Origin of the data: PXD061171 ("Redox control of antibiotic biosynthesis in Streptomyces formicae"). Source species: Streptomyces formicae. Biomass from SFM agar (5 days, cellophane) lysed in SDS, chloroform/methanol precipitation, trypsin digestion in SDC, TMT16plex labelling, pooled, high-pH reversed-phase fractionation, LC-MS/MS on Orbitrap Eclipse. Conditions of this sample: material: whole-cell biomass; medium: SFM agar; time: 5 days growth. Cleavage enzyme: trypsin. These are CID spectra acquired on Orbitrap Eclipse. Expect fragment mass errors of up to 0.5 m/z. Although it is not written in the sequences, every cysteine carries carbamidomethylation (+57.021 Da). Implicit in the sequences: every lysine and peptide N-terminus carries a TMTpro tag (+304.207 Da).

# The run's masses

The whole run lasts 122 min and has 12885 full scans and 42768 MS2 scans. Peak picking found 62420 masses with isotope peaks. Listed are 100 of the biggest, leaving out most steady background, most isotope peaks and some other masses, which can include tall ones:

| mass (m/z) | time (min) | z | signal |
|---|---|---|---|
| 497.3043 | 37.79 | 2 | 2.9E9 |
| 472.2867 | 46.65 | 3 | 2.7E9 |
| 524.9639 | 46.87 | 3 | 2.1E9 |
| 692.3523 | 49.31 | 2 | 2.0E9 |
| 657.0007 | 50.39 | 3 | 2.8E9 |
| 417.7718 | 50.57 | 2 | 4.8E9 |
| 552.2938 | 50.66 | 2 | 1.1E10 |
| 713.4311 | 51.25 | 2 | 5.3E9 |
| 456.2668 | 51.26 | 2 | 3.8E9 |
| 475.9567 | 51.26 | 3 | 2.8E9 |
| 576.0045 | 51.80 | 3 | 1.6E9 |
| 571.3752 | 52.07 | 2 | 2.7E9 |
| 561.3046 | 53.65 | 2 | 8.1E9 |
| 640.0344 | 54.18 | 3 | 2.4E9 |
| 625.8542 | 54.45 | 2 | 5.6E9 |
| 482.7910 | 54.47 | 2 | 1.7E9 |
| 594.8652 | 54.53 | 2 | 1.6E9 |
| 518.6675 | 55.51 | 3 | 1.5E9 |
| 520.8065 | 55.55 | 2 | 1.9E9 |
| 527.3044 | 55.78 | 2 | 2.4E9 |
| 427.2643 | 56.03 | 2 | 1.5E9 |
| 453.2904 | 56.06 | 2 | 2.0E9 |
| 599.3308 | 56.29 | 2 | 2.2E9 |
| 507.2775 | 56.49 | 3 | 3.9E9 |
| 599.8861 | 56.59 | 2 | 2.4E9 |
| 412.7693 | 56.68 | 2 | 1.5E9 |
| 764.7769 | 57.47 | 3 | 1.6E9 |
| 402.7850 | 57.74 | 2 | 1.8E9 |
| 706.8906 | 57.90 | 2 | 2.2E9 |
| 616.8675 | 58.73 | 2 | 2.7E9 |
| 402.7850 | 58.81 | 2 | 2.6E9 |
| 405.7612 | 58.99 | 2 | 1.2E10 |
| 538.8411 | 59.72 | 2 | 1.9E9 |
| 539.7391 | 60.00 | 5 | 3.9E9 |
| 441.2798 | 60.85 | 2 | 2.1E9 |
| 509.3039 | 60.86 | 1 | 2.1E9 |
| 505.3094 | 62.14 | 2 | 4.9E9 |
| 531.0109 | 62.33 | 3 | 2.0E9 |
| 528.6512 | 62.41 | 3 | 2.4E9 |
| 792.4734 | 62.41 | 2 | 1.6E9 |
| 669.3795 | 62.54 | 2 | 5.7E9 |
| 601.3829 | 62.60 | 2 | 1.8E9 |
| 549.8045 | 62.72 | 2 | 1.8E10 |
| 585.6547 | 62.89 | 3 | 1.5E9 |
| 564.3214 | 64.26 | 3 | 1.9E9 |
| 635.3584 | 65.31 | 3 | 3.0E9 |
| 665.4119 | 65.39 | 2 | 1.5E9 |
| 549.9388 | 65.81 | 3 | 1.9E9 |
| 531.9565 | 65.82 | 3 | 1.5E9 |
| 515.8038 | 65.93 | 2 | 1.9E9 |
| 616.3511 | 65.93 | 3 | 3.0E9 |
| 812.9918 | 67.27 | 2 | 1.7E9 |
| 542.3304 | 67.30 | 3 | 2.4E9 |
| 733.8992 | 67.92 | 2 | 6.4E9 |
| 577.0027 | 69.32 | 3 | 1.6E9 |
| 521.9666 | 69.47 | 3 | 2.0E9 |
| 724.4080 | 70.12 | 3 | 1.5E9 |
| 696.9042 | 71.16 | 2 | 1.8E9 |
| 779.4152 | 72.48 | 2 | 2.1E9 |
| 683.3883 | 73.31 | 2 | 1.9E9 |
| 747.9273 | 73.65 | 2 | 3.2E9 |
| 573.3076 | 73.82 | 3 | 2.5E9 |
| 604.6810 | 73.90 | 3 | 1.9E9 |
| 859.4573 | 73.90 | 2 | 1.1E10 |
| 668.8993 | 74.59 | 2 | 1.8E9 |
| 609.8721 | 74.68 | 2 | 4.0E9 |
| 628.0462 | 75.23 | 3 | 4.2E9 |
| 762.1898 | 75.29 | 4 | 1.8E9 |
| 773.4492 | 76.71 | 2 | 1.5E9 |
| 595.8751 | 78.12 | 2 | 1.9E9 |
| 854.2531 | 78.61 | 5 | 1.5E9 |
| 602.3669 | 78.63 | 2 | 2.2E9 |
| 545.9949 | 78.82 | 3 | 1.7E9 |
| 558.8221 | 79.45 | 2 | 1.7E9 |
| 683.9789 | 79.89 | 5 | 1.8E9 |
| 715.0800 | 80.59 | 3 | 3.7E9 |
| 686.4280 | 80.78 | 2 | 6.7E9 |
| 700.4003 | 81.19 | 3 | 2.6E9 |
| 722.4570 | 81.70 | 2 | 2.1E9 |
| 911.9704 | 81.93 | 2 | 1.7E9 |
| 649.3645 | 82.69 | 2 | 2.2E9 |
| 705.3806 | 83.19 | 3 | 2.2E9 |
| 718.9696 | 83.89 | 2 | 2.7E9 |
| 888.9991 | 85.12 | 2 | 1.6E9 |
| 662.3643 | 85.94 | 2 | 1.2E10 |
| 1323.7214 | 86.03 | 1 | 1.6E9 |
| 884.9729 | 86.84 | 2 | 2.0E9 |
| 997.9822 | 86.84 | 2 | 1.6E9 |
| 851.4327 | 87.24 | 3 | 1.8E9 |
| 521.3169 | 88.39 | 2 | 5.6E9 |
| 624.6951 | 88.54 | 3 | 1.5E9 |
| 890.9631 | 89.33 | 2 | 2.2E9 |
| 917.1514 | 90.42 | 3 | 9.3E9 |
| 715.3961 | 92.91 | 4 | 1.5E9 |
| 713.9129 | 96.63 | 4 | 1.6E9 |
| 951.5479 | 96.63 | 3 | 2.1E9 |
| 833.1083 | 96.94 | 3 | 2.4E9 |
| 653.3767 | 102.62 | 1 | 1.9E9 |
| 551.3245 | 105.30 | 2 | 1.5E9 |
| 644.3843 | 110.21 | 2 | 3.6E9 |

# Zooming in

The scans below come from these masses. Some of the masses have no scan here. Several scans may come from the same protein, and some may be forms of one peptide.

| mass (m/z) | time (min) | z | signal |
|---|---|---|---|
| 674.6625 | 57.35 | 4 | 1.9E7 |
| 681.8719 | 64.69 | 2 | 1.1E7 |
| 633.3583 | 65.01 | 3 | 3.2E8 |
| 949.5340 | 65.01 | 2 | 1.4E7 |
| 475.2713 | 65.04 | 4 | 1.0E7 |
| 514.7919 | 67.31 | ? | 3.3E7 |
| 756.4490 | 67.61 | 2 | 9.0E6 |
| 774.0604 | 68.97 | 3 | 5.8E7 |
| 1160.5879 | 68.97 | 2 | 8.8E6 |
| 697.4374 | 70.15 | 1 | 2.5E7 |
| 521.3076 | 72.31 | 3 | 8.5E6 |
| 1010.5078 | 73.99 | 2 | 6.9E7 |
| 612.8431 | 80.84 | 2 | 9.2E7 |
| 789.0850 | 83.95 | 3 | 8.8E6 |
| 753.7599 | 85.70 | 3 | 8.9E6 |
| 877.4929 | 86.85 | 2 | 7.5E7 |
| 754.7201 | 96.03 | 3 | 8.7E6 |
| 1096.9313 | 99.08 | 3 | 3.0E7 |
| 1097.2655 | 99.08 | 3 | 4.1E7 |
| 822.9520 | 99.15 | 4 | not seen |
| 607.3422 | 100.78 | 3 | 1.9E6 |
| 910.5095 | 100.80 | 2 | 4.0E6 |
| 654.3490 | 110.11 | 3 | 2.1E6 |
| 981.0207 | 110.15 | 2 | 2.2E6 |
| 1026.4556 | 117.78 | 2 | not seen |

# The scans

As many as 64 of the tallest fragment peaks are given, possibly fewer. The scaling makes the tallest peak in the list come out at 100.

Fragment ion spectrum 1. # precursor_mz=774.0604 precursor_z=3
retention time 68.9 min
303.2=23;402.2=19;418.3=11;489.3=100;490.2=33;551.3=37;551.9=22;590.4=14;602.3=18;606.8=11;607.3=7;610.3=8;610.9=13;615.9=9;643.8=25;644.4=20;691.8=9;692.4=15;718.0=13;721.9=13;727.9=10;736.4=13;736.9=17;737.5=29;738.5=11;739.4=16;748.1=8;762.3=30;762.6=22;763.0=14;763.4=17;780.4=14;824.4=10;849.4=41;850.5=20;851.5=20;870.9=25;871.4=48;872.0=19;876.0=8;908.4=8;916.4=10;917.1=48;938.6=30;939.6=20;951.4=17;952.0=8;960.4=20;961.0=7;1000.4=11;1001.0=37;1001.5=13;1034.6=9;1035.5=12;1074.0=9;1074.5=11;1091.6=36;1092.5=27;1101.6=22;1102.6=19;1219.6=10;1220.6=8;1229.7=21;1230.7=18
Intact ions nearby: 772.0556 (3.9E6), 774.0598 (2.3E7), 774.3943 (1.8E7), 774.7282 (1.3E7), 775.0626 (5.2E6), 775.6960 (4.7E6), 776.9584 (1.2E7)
Candidate: IATFSNYQGGQSCISVQR, 99%
Source protein: Aldehyde dehydrogenase family protein (KY5_5834, A0A291QGX0)
Peaks accounted for: y4 489.3, y7 849.4, b7²⁺ 551.3, y10 1091.6, y4+i 490.2, b6 938.6, y6 762.3, b4 737.5, y10+i 1092.5, b9²⁺ 643.8, y2 303.2, b7 1101.6, b8 1229.7, y7+i 850.5, b6+i 939.6, b7+i 1102.6, y3 402.2, y5 602.3, b8+i 1230.7, b3 590.4, b11²⁺ 736.4, b4+i 738.5, b1 418.3, y16²⁺ or b14²⁺ 916.4, y11 1219.6, b5 824.4, y12²⁺ 691.8, y9 1034.6, y11²⁺ 610.3, y11+i 1220.6, y17²⁺ 952.0

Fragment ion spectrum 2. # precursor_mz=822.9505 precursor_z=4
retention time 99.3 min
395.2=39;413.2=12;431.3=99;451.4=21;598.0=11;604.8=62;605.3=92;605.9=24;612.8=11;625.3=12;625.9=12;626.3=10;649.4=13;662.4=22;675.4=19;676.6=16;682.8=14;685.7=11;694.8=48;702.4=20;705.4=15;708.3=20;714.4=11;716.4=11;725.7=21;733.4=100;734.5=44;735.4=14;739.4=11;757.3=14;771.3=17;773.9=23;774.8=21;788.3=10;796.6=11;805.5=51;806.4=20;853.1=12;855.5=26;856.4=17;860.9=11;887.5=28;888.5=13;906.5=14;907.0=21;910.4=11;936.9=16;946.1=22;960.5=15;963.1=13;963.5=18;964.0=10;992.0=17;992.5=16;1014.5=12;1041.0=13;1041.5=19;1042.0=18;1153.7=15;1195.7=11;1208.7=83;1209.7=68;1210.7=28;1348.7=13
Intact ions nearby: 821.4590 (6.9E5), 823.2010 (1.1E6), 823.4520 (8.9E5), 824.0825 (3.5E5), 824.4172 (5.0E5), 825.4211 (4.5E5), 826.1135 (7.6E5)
Candidate: EVEAPGPPAAFGIDGVIGVPQGAPVELEIR, 90%
Source protein: DUF177 domain-containing protein (KY5_5751, A0A291QGD8)
Peaks accounted for: b4 733.4, y11²⁺ 605.3, y11 1208.7, y11+i 1209.7, b4+i 734.5, b6 887.5, y7 855.5, b3 662.4, b17²⁺ 963.5, y7+i 856.4, b18²⁺ 992.0, b16²⁺ 906.5, y13²⁺ 682.8, b19²⁺ 1041.0, b6+i 888.5, a10 1195.7

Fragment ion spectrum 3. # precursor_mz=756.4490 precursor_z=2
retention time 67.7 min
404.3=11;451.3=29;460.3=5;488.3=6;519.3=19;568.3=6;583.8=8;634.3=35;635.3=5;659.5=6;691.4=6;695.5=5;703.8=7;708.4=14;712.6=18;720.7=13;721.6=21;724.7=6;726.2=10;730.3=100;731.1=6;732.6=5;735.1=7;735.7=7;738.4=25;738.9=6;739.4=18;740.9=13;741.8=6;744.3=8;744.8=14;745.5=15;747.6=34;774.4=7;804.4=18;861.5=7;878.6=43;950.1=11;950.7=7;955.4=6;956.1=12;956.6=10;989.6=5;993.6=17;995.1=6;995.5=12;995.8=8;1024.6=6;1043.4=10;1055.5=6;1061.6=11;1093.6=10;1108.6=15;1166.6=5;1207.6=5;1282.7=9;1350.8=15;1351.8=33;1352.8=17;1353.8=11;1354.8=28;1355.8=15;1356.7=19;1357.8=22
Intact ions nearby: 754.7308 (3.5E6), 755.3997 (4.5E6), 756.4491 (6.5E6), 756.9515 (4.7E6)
Candidate: VDDGLGSIK, 99%
Source protein: Cell envelope-associated transcriptional attenuator LytR-CpsA-Psr (KY5_3209, A0A291Q9Q4)
Peaks accounted for: y6 878.6, b3 634.3, prec-H2O²⁺ 747.6, y1 451.3, b2 519.3, b5 804.4, y7 993.6, y8 1108.6, y4 708.4, b8 1061.6, b1 404.3, b6 861.5, b4 691.4, y7-H2O²⁺ 488.3, b3+i 635.3

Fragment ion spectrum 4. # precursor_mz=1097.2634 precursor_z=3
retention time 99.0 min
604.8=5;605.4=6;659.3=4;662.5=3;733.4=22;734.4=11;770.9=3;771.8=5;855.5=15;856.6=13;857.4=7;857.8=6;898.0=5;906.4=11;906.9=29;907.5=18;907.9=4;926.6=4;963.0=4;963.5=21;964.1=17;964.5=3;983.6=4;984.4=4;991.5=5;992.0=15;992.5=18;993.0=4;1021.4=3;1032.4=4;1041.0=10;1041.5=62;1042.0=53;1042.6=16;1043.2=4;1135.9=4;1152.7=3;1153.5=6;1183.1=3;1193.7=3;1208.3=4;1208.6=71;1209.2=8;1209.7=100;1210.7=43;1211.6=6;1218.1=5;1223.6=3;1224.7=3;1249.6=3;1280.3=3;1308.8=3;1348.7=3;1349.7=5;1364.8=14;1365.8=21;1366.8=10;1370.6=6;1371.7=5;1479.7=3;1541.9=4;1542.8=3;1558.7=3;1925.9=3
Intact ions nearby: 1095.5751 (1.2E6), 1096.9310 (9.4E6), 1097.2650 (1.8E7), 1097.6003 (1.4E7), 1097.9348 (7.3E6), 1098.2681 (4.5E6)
Candidate: EVEAPGPPAAFGIDGVIGVPQ[+0.9840]GAPVELEIR, 35% or EVEAPGPPAAFGIDGVIGVPQGAPVELEIR as its M+1 isotope, 15%
The extra dalton could be deamidation or an isotope peak.
Source protein: DUF177 domain-containing protein (KY5_5751, A0A291QGD8), if the peptide is right
Peaks accounted for (best match): y11 1209.7, b19²⁺ 1041.5, y11+i 1210.7, b16²⁺ 906.9, b4 733.4, y13 1365.8, b17²⁺ 963.5, b18²⁺ 992.0, y7 855.5, b4+i 734.4, y13+i 1366.8, b23-H2O²⁺ 1209.2, b11 1370.6, y23²⁺ 1153.5, y11²⁺ 605.4, b23²⁺ 1218.1, y9 983.6, y8 926.6, y5 659.3, y13-NH3 1348.7, b3 662.5, b10 1223.6, b9 1152.7, y12 1308.8

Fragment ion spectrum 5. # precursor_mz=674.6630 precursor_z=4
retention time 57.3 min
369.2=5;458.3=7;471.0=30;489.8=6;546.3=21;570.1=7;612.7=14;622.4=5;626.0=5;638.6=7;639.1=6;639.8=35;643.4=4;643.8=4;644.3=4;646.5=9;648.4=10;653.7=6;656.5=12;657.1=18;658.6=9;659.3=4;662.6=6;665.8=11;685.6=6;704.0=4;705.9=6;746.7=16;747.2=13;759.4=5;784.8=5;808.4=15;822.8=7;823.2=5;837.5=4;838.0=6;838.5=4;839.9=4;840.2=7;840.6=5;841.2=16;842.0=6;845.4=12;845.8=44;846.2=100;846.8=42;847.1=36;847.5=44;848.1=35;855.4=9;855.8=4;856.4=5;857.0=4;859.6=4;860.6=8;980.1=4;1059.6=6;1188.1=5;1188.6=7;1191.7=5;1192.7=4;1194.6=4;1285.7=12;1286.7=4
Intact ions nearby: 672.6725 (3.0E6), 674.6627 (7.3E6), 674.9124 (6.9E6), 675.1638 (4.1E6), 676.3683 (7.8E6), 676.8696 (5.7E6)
Candidate: KQIKPEAQTTAEIAVR, 99%
Source protein: L-arabinose-binding periplasmic protein AraF (KY5_6183, A0A291QHL6)
Peaks accounted for: b2-H2O 847.5, b15³⁺ 841.2, b14³⁺ 808.4, b12³⁺ 747.2, y12 1285.7, y6 658.6, b9³⁺ 646.5, y8 860.6, y11 1188.6, y4 458.3, y10 1059.6, y7 759.4, y12²⁺ 643.4, y12+i 1286.7, y15²⁺ 980.1, y13²⁺ 859.6

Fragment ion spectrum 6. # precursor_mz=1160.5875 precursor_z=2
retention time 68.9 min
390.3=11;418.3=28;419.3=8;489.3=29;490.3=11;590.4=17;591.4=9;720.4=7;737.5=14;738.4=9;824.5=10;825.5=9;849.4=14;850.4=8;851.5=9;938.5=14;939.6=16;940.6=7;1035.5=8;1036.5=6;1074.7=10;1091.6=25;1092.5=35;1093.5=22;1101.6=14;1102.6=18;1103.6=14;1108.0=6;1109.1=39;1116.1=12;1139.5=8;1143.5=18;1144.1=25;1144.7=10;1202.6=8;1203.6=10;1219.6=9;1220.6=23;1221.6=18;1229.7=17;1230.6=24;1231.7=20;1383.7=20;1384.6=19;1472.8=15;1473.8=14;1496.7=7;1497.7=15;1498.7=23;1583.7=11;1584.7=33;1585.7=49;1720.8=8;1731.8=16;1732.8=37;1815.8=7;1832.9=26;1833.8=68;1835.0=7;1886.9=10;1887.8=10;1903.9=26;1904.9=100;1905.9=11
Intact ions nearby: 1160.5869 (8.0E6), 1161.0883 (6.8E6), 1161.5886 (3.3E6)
Same neutral mass as scan 1, at another charge and at about the same time. The peaks in common include scan 1's b4, b5, b6, b7, b8, y7, y10 and y11.
Candidate: IATFSNYQGGQSCISVQR, 99%
Source protein: Aldehyde dehydrogenase family protein (KY5_5834, A0A291QGX0)
Peaks accounted for: y4 or b2 489.3, b1 418.3, y10 1091.6, b3 590.4, b8 1229.7, b6 938.5, b7 1101.6, y7 849.4, b4 737.5, a1 390.3, y14 1583.7, b5 824.5, y11 1219.6, y7+i 850.4, b1+i 419.3, y11-NH3 1202.6, b4-NH3 720.4, y13 1496.7

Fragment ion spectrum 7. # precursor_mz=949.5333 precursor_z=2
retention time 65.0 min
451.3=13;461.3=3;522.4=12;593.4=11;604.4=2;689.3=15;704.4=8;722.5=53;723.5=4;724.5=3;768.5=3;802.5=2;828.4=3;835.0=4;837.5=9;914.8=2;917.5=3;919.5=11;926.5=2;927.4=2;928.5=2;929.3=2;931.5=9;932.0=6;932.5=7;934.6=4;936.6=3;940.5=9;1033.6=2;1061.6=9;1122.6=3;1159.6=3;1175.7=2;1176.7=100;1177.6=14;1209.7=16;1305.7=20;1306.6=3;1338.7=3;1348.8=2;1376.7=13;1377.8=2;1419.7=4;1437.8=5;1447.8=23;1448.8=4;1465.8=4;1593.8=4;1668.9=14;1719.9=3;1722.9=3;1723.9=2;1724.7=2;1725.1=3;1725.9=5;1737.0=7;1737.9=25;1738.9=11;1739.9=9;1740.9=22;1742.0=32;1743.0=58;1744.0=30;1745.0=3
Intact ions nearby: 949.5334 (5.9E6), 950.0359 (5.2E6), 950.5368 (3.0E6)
Candidate: RVESWVDEAAK, 99%
Source protein: Aldehyde dehydrogenase family protein (KY5_5834, A0A291QGX0)
Peaks accounted for: b7 1176.7, y4 722.5, b10 1447.8, b8 1305.7, y8 1209.7, b3 689.3, b7+i 1177.6, b9 1376.7, y1 451.3, y2 522.4, y3 593.4, y6-NH3 919.5, y5 837.5, b6 1061.6, prec-H2O²⁺ 940.5, y4-H2O 704.4, y10 1437.8, a5 934.6, b10+i 1448.8, y4+i 723.5, y7 1122.6, b8+i 1306.6, y6 936.6, y9 1338.7, b1 461.3, b7-NH3 1159.6, b9+i 1377.8, a6 1033.6, a9 1348.8

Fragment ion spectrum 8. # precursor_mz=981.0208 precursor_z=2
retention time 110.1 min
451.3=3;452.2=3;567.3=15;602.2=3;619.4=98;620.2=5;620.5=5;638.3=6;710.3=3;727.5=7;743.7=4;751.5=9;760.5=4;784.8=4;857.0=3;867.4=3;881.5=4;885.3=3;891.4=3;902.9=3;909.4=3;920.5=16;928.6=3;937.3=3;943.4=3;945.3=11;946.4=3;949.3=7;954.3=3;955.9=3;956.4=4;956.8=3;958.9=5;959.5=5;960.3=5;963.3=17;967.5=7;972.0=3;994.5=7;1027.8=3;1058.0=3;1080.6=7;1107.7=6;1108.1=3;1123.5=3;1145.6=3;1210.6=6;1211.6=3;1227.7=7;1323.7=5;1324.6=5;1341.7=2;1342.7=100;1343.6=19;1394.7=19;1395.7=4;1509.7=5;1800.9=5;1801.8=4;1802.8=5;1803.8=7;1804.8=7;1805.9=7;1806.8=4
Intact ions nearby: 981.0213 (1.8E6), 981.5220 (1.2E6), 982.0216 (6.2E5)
Candidate: FDALSELFDPVTFR, 99%
Source protein: Putative methyltransferase (KY5_7899, A0A291QN09)
Peaks accounted for: b9 1342.7, y5 619.4, b9+i 1343.6, y12 1394.7, b2 567.3, b4 751.5, b7 1080.6, b8 1227.7, y8 994.5, b6 967.5, b3 638.3, y10 1210.6, y13 1509.7, y11 1323.7, y5+i 620.2, y12+i 1395.7, y7 881.5, b1 452.2, y10+i 1211.6, prec-H2O²⁺ 972.0, y9 1123.5

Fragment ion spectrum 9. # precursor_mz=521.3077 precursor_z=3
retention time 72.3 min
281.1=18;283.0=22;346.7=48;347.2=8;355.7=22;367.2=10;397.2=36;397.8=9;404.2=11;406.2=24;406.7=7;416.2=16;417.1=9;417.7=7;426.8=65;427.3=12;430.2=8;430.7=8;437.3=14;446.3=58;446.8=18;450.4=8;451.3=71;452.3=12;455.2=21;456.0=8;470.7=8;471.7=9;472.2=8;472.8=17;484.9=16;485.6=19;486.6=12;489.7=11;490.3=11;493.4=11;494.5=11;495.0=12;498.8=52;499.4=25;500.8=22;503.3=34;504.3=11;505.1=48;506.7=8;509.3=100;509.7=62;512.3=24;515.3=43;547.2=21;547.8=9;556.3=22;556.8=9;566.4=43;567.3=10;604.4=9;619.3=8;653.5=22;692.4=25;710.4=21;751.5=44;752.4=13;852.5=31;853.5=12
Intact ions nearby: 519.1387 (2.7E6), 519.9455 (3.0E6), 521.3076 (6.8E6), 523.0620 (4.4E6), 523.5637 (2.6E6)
Candidate: VISFTGSDK, 99%
Source protein: Aldehyde dehydrogenase family protein (KY5_5834, A0A291QGX0)
Peaks accounted for: y1 451.3, b5²⁺ 426.8, b6-H2O²⁺ 446.3, b7²⁺ 498.8, b4 751.5, y2 566.4, prec-H2O³⁺ 515.3, b5 852.5, y5²⁺ 406.2, y4²⁺ 355.7, b8²⁺ 556.3, y3 653.5, y4 710.4, b6²⁺ 455.2, b4+i 752.4, b5+i 853.5, y1+i 452.3, b1 404.2, y2+i 567.3, b3 604.4, b5-H2O²⁺ 417.7

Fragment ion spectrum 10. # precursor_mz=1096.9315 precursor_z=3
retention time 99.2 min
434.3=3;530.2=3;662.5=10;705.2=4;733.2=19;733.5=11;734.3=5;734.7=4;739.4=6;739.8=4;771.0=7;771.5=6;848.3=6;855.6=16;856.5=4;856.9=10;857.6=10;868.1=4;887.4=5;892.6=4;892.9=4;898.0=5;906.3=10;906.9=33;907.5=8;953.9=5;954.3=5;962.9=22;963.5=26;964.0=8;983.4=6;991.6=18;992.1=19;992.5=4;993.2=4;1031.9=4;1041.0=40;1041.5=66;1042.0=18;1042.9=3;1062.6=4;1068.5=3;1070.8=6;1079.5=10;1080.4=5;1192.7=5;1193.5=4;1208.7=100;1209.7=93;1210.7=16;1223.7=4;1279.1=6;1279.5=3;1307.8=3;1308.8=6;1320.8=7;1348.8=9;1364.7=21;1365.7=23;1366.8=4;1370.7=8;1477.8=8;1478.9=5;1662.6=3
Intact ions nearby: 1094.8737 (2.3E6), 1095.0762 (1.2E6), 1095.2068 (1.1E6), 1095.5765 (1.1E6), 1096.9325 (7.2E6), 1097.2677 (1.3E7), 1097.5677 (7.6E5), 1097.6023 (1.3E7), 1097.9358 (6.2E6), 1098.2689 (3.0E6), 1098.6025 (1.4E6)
Same neutral mass as scan 2, in a different charge state and at about the same time. The peaks in common include scan 2's b3, b4, b6, b16²⁺, b17²⁺, b18²⁺, y7 and y11.
Candidate: EVEAPGPPAAFGIDGVIGVPQGAPVELEIR, 90%
Source protein: DUF177 domain-containing protein (KY5_5751, A0A291QGD8)
Peaks accounted for: y11 1208.7, y11+i 1209.7, b19²⁺ 1041.5, b16²⁺ 906.9, b17²⁺ 963.5, y13 1364.7, b4 733.2, b18²⁺ 991.6, y7 855.6, b3 662.5, b15²⁺ 856.9, y14 1477.8, b11 1370.7, y14²⁺ 739.4, y9 983.4, y14+i 1478.9, b6 887.4, y24-H2O²⁺ 1192.7, y7+i 856.5, b10 1223.7, y4 530.2, y12 1307.8, b1 434.3

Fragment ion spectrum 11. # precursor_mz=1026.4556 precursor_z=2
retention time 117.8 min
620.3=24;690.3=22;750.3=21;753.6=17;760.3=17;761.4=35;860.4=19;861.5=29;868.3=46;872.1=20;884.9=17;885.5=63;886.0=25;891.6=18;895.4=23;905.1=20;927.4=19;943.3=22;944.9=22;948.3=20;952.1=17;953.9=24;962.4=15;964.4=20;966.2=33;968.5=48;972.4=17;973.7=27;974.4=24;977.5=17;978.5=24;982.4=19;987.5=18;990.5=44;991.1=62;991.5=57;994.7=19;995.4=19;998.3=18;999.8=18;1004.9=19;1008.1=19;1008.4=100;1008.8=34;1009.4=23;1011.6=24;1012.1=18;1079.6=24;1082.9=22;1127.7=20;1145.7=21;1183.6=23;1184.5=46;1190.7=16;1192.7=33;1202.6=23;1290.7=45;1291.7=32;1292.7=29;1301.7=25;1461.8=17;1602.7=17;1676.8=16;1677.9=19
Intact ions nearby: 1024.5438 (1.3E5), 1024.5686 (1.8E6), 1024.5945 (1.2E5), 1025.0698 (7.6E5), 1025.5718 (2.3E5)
Candidate: unidentified

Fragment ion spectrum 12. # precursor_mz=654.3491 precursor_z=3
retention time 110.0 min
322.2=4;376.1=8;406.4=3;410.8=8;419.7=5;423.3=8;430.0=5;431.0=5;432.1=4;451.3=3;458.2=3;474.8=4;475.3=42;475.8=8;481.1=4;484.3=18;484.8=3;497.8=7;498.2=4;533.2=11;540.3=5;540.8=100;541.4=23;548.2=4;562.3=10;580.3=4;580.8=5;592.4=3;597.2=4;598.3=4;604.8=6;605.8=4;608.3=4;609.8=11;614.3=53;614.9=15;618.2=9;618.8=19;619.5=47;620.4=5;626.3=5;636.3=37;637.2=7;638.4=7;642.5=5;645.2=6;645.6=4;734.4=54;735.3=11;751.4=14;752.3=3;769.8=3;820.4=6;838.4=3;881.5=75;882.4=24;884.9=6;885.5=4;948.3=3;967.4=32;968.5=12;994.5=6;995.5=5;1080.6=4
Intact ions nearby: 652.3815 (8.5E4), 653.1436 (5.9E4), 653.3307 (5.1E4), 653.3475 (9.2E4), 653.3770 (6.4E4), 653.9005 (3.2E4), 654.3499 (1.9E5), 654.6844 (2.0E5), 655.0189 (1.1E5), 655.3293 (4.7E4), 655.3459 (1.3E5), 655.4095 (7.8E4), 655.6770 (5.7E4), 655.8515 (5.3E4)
The same neutral mass as scan 8, in a different charge state and at about the same time. Recurring here: scan 8's b4, b6, b7, y5, y7 and y8.
Candidate: FDALSELFDPVTFR, 99%
Source protein: Putative methyltransferase (KY5_7899, A0A291QN09)
Peaks accounted for: b7²⁺ 540.8, y7 881.5, y6 734.4, b8²⁺ 614.3, y5 619.5, b6 967.4, y7+i 882.4, b6²⁺ 484.3, b4 751.4, b6+i 968.5, y6+i 735.3, y9²⁺ 562.3, b4²⁺ 376.1, y3 423.3, y8²⁺ 497.8, y8 994.5, y2 322.2, b7 1080.6, b4+i 752.3, b5 838.4

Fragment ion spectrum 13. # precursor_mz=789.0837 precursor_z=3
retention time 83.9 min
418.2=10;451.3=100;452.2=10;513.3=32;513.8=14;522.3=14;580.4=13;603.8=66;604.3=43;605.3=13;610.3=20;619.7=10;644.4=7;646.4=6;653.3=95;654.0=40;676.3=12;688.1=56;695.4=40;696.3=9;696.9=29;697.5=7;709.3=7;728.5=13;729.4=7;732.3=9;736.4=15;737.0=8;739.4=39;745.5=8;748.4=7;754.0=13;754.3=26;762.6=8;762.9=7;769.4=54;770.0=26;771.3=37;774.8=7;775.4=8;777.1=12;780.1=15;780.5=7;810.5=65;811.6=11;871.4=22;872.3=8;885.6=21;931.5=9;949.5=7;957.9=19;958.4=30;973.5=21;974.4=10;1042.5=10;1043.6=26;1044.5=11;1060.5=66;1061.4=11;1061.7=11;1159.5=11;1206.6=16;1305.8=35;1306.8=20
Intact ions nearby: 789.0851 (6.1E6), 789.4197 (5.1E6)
Candidate: LAEGPLSAYVSYDN[+0.9840]EK, 98%
Source protein: L-arabinose-binding periplasmic protein AraF (KY5_6183, A0A291QHL6)
Peaks accounted for: y1 451.3, b10²⁺ 653.3, b9²⁺ 603.8, y6 1060.5, y4 810.5, b11-H2O²⁺ 688.1, b12-H2O²⁺ 769.4, y3 695.4, b10 1305.8, b8-H2O²⁺ 513.3, b11²⁺ 696.9, b8 1043.6, b6 885.6, y5 973.5, b10+i 1306.8, b15²⁺ 957.9, b9 1206.6, b8²⁺ 522.3, y2 580.4, y7 1159.5, y4+i 811.6, y6+i 1061.4, b8+i 1044.5, y1+i 452.2, y6-H2O 1042.5, b1 418.2, y3+i 696.3, b10-H2O²⁺ 644.4

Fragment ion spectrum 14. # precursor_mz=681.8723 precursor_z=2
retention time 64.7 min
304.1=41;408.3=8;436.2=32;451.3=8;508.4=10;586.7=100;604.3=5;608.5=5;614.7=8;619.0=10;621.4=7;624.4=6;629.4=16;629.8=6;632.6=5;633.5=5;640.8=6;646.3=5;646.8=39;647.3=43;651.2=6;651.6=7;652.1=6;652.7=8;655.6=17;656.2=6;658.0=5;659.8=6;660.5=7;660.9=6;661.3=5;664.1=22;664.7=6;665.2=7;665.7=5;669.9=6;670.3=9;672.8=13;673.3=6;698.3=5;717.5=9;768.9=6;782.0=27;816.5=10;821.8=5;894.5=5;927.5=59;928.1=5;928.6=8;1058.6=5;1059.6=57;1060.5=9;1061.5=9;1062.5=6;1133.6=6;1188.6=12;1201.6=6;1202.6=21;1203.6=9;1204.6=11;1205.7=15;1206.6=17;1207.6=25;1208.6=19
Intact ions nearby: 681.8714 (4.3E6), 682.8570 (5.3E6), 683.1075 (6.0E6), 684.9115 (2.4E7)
Candidate: MPALVQDER, 95%
Source protein: Aldehyde dehydrogenase family protein (KY5_5834, A0A291QGX0)
Peaks accounted for: y8 927.5, b7 1059.6, y2 304.1, b1 436.2, y5-NH3 629.4, prec-H2O²⁺ 672.8, b8 1188.6, b5 816.5, b4 717.5, b7+i 1060.5, a1 408.3, y5 646.3, b3 604.3

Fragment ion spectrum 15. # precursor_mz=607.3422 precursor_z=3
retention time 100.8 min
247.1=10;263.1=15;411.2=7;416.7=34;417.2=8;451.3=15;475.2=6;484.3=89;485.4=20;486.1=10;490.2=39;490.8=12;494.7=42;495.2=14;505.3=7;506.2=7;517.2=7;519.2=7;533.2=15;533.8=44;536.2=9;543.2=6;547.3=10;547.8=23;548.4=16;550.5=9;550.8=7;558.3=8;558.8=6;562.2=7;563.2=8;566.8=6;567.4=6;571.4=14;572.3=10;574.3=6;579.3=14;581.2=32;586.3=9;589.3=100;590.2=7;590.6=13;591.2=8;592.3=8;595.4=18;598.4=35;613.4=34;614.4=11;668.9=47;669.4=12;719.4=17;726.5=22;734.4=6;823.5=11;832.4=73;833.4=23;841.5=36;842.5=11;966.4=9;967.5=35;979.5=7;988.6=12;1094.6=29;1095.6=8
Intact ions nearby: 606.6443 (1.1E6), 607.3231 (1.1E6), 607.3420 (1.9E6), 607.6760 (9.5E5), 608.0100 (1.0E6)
Candidate: LEDGLFDLEPVLR, 99%
Source protein: DUF177 domain-containing protein (KY5_5751, A0A291QGD8)
Peaks accounted for: y4 484.3, b5 832.4, b9²⁺ 668.9, y8²⁺ 494.7, b6²⁺ 490.2, y7 841.5, y5 613.4, b5²⁺ 416.7, b7 1094.6, b7²⁺ 547.8, b5+i 833.4, y6 726.5, y4+i 485.4, b8-H2O²⁺ or y5-H2O 595.4, b4 719.4, y8 988.6, y7+i 842.5, y5+i 614.4, b12²⁺ or y7-H2O 823.5, b2 547.3, b7+i 1095.6, b6 979.5

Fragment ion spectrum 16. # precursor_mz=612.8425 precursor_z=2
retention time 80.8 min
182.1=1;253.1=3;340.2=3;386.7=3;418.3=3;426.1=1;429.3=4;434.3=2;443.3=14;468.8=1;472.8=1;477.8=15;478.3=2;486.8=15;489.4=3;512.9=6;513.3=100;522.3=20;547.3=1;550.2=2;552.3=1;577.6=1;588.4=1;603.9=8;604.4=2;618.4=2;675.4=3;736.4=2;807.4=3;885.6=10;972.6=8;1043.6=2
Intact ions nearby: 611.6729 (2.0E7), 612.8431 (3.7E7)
Relative to scan 13, the neutral mass is about 1140.56 Da lighter. Shared peaks include scan 13's b1, b6 and b8.
Candidate: LAEGPLSAY, 99%
Source protein: L-arabinose-binding periplasmic protein AraF (KY5_6183, A0A291QHL6)
Peaks accounted for: b6 885.6, prec-H2O²⁺ 603.9, b7 972.6, b2 489.4, b4 675.4, b1 418.3, y8 807.4, y2 253.1, y3 340.2, b3 618.4, y7 736.4, b8 1043.6, y1 182.1

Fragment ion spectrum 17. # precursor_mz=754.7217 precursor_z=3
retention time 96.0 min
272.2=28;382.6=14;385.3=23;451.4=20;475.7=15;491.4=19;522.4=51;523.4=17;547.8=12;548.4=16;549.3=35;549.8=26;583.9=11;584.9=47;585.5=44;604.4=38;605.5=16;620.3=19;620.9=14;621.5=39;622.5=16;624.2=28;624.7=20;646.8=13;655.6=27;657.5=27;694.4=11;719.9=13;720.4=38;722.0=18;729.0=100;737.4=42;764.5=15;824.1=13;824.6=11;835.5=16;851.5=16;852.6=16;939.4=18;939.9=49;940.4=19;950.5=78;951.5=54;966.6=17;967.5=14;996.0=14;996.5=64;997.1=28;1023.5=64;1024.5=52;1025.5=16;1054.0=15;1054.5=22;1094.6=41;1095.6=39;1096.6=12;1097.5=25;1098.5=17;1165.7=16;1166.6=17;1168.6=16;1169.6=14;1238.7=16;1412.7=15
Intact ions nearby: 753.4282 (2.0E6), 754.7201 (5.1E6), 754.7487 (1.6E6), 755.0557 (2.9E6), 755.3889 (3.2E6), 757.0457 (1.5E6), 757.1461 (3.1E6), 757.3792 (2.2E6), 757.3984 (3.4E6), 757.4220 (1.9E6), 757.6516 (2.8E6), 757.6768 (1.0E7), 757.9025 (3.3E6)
Candidate: WLCADFAAGDVMVHLPR, 99%
Source protein: Phytanoyl-CoA dioxygenase (KY5_6964c, A0A291QK82)
Peaks accounted for: b5 950.5, y9 1023.5, b5+i 951.5, y9+i 1024.5, y4 522.4, b14²⁺ 939.9, b7²⁺ 584.9, y10 1094.6, y5 621.5, b2 604.4, y2 272.2, b6 1097.5, y3 385.3, b1 491.4, b8²⁺ 620.3, y8 966.6, y4+i 523.4, b6+i 1098.5, b7 1168.6, y7 851.5, y5+i 622.5, b2+i 605.5, b4 835.5, y11 1165.7, b3 764.5, b7+i 1169.6, b15²⁺ 996.0, y10²⁺ 547.8

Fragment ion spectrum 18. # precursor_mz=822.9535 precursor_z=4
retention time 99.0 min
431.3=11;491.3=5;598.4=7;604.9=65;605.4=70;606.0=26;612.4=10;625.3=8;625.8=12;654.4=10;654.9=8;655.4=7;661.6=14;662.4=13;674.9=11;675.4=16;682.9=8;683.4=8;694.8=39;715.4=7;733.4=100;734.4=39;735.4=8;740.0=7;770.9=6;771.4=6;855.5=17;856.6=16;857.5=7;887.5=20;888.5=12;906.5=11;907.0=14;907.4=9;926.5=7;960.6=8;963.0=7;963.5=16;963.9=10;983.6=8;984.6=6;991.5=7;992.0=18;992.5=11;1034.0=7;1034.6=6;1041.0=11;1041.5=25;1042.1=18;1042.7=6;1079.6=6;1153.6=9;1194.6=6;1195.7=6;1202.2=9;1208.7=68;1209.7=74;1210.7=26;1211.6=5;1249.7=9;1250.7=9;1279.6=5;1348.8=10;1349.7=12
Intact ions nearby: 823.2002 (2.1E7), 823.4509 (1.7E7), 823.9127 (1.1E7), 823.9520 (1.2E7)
The same precursor as scan 2 and at about the same time. The peaks in common include that scan's b6, b16²⁺, b17²⁺, b18²⁺, y7, y11, y11²⁺ and y13²⁺.
Candidate: EVEAPGPPAAFGIDGVIGVPQGAPVELEIR, 90%
Source protein: DUF177 domain-containing protein (KY5_5751, A0A291QGD8)
Peaks accounted for: b4 733.4, y11 1208.7, y11²⁺ 604.9, b4+i 734.4, b19²⁺ 1041.5, b6 887.5, b18²⁺ 992.0, y7 855.5, b17²⁺ 963.5, b6+i 888.5, b16²⁺ 906.5, b10²⁺ 612.4, y12²⁺ 654.4, b21²⁺ or y23²⁺ 1153.6, y13²⁺ 682.9, y9 983.6, y20²⁺ 1034.0, y8 926.5, b4-H2O 715.4

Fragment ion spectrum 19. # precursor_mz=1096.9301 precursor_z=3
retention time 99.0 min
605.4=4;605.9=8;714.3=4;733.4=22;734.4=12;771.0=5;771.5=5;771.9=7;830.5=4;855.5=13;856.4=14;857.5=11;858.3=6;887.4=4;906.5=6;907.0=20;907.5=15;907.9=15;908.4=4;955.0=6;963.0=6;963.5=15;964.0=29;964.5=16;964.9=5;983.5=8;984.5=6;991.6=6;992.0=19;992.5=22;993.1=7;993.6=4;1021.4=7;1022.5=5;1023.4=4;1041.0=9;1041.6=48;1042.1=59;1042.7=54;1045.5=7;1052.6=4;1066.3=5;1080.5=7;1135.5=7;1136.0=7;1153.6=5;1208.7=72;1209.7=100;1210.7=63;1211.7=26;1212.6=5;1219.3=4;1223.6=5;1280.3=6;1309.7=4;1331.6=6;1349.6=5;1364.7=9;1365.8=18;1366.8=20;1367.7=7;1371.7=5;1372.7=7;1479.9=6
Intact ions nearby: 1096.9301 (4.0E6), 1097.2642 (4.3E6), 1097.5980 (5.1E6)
Same precursor as scan 10 and at about the same time. Recurring here: that scan's b16²⁺, b17²⁺, b18²⁺, b19²⁺, y7, y9, y11 and y13.
Candidate: EVEAPGPPAAFGIDGVIGVPQGAPVELEIR, 90%
Source protein: DUF177 domain-containing protein (KY5_5751, A0A291QGD8)
Peaks accounted for: y11 1208.7, b19²⁺ 1041.6, b4 733.4, b16²⁺ 907.0, b18²⁺ 992.0, b17²⁺ 963.5, y7 855.5, b4+i 734.4, y13 1364.7, y9 983.5, b10 1223.6, b5 830.5, b6 887.4

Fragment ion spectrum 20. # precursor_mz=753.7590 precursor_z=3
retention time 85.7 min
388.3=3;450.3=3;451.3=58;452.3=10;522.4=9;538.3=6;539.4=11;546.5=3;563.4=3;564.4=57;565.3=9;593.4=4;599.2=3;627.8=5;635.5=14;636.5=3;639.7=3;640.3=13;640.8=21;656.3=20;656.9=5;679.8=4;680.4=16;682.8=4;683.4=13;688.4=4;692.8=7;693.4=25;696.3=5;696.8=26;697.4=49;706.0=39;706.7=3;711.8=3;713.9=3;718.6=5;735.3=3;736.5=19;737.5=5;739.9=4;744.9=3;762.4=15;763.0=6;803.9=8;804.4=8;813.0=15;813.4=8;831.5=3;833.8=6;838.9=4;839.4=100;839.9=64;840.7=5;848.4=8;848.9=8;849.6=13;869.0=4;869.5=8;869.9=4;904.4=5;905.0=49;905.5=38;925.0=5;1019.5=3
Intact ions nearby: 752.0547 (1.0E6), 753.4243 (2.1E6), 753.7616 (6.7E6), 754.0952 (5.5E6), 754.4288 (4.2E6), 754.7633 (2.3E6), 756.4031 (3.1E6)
Candidate: VYAANDGMAGGVITALK, 90%
Source protein: L-arabinose-binding periplasmic protein AraF (KY5_6183, A0A291QHL6)
Peaks accounted for: b15-H2O²⁺ 839.4, y1 451.3, y2 564.4, b16²⁺ 905.0, b12²⁺ 706.0, b12-H2O²⁺ 696.8, b11²⁺ 656.3, y4 736.5, b14²⁺ 813.0, b13²⁺ 762.4, y3 635.5, y5 849.6, a2 539.4, y1+i 452.3, y2+i 565.3, b15²⁺ 848.4, b14-H2O²⁺ 803.9, y4+i 737.5, b10²⁺ 627.8, y3+i 636.5, y5-H2O 831.5

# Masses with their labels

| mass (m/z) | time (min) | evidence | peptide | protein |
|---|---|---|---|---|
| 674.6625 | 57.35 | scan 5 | KQIKPEAQTTAEIAVR | L-arabinose-binding periplasmic protein AraF (A0A291QHL6) |
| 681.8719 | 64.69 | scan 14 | MPALVQDER | Aldehyde dehydrogenase family protein (A0A291QGX0) |
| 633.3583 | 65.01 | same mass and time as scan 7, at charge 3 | RVESWVDEAAK | Aldehyde dehydrogenase family protein (A0A291QGX0) |
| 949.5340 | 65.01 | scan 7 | RVESWVDEAAK | Aldehyde dehydrogenase family protein (A0A291QGX0) |
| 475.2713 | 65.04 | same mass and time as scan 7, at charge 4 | RVESWVDEAAK | Aldehyde dehydrogenase family protein (A0A291QGX0) |
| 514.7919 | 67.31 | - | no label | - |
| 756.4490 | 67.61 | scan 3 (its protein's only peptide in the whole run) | VDDGLGSIK | Cell envelope-associated transcriptional attenuator LytR-CpsA-Psr (A0A291Q9Q4) (rests on one peptide) |
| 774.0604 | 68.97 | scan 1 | IATFSNYQGGQSCISVQR | Aldehyde dehydrogenase family protein (A0A291QGX0) |
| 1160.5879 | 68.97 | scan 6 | IATFSNYQGGQSCISVQR | Aldehyde dehydrogenase family protein (A0A291QGX0) |
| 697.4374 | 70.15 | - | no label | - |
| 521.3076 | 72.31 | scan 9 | VISFTGSDK | Aldehyde dehydrogenase family protein (A0A291QGX0) |
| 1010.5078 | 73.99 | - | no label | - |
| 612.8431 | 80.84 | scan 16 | LAEGPLSAY | L-arabinose-binding periplasmic protein AraF (A0A291QHL6) |
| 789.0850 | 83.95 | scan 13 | LAEGPLSAYVSYDN[+0.9840]EK | L-arabinose-binding periplasmic protein AraF (A0A291QHL6) |
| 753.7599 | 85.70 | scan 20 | VYAANDGMAGGVITALK | L-arabinose-binding periplasmic protein AraF (A0A291QHL6) |
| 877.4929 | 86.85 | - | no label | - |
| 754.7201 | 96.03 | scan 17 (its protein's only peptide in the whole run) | WLCADFAAGDVMVHLPR | Phytanoyl-CoA dioxygenase (A0A291QK82) (rests on one peptide) |
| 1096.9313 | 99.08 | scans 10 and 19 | EVEAPGPPAAFGIDGVIGVPQGAPVELEIR | DUF177 domain-containing protein (A0A291QGD8) |
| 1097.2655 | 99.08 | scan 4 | EVEAPGPPAAFGIDGVIGVPQ[+0.9840]GAPVELEIR (only a guess) | DUF177 domain-containing protein (A0A291QGD8), if the peptide is right |
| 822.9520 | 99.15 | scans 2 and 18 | EVEAPGPPAAFGIDGVIGVPQGAPVELEIR | DUF177 domain-containing protein (A0A291QGD8) |
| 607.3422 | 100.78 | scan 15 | LEDGLFDLEPVLR | DUF177 domain-containing protein (A0A291QGD8) |
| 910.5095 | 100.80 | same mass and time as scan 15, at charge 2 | LEDGLFDLEPVLR | DUF177 domain-containing protein (A0A291QGD8) |
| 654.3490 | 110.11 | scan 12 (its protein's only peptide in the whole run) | FDALSELFDPVTFR | Putative methyltransferase (A0A291QN09) (rests on one peptide) |
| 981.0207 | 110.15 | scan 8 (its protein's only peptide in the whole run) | FDALSELFDPVTFR | Putative methyltransferase (A0A291QN09) (rests on one peptide) |
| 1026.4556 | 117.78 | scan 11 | no label | - |

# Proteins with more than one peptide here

- Scans 1, 6, 7, 9 and 14: 4 peptides of Aldehyde dehydrogenase family protein (KY5_5834, A0A291QGX0). These scans cover residues 213-221, 224-232, 275-292 and 337-347 of its 481 residues.
- Scans 2, 10, 15, 18 and 19: 2 peptides of DUF177 domain-containing protein (KY5_5751, A0A291QGD8). These scans cover residues 42-71 and 139-151 of its 228 residues. Scan 4 may belong here too.
- Scans 5, 13, 16 and 20: 4 peptides of L-arabinose-binding periplasmic protein AraF (KY5_6183, A0A291QHL6). These scans cover residues 132-147, 232-248 and 280-295 of its 365 residues.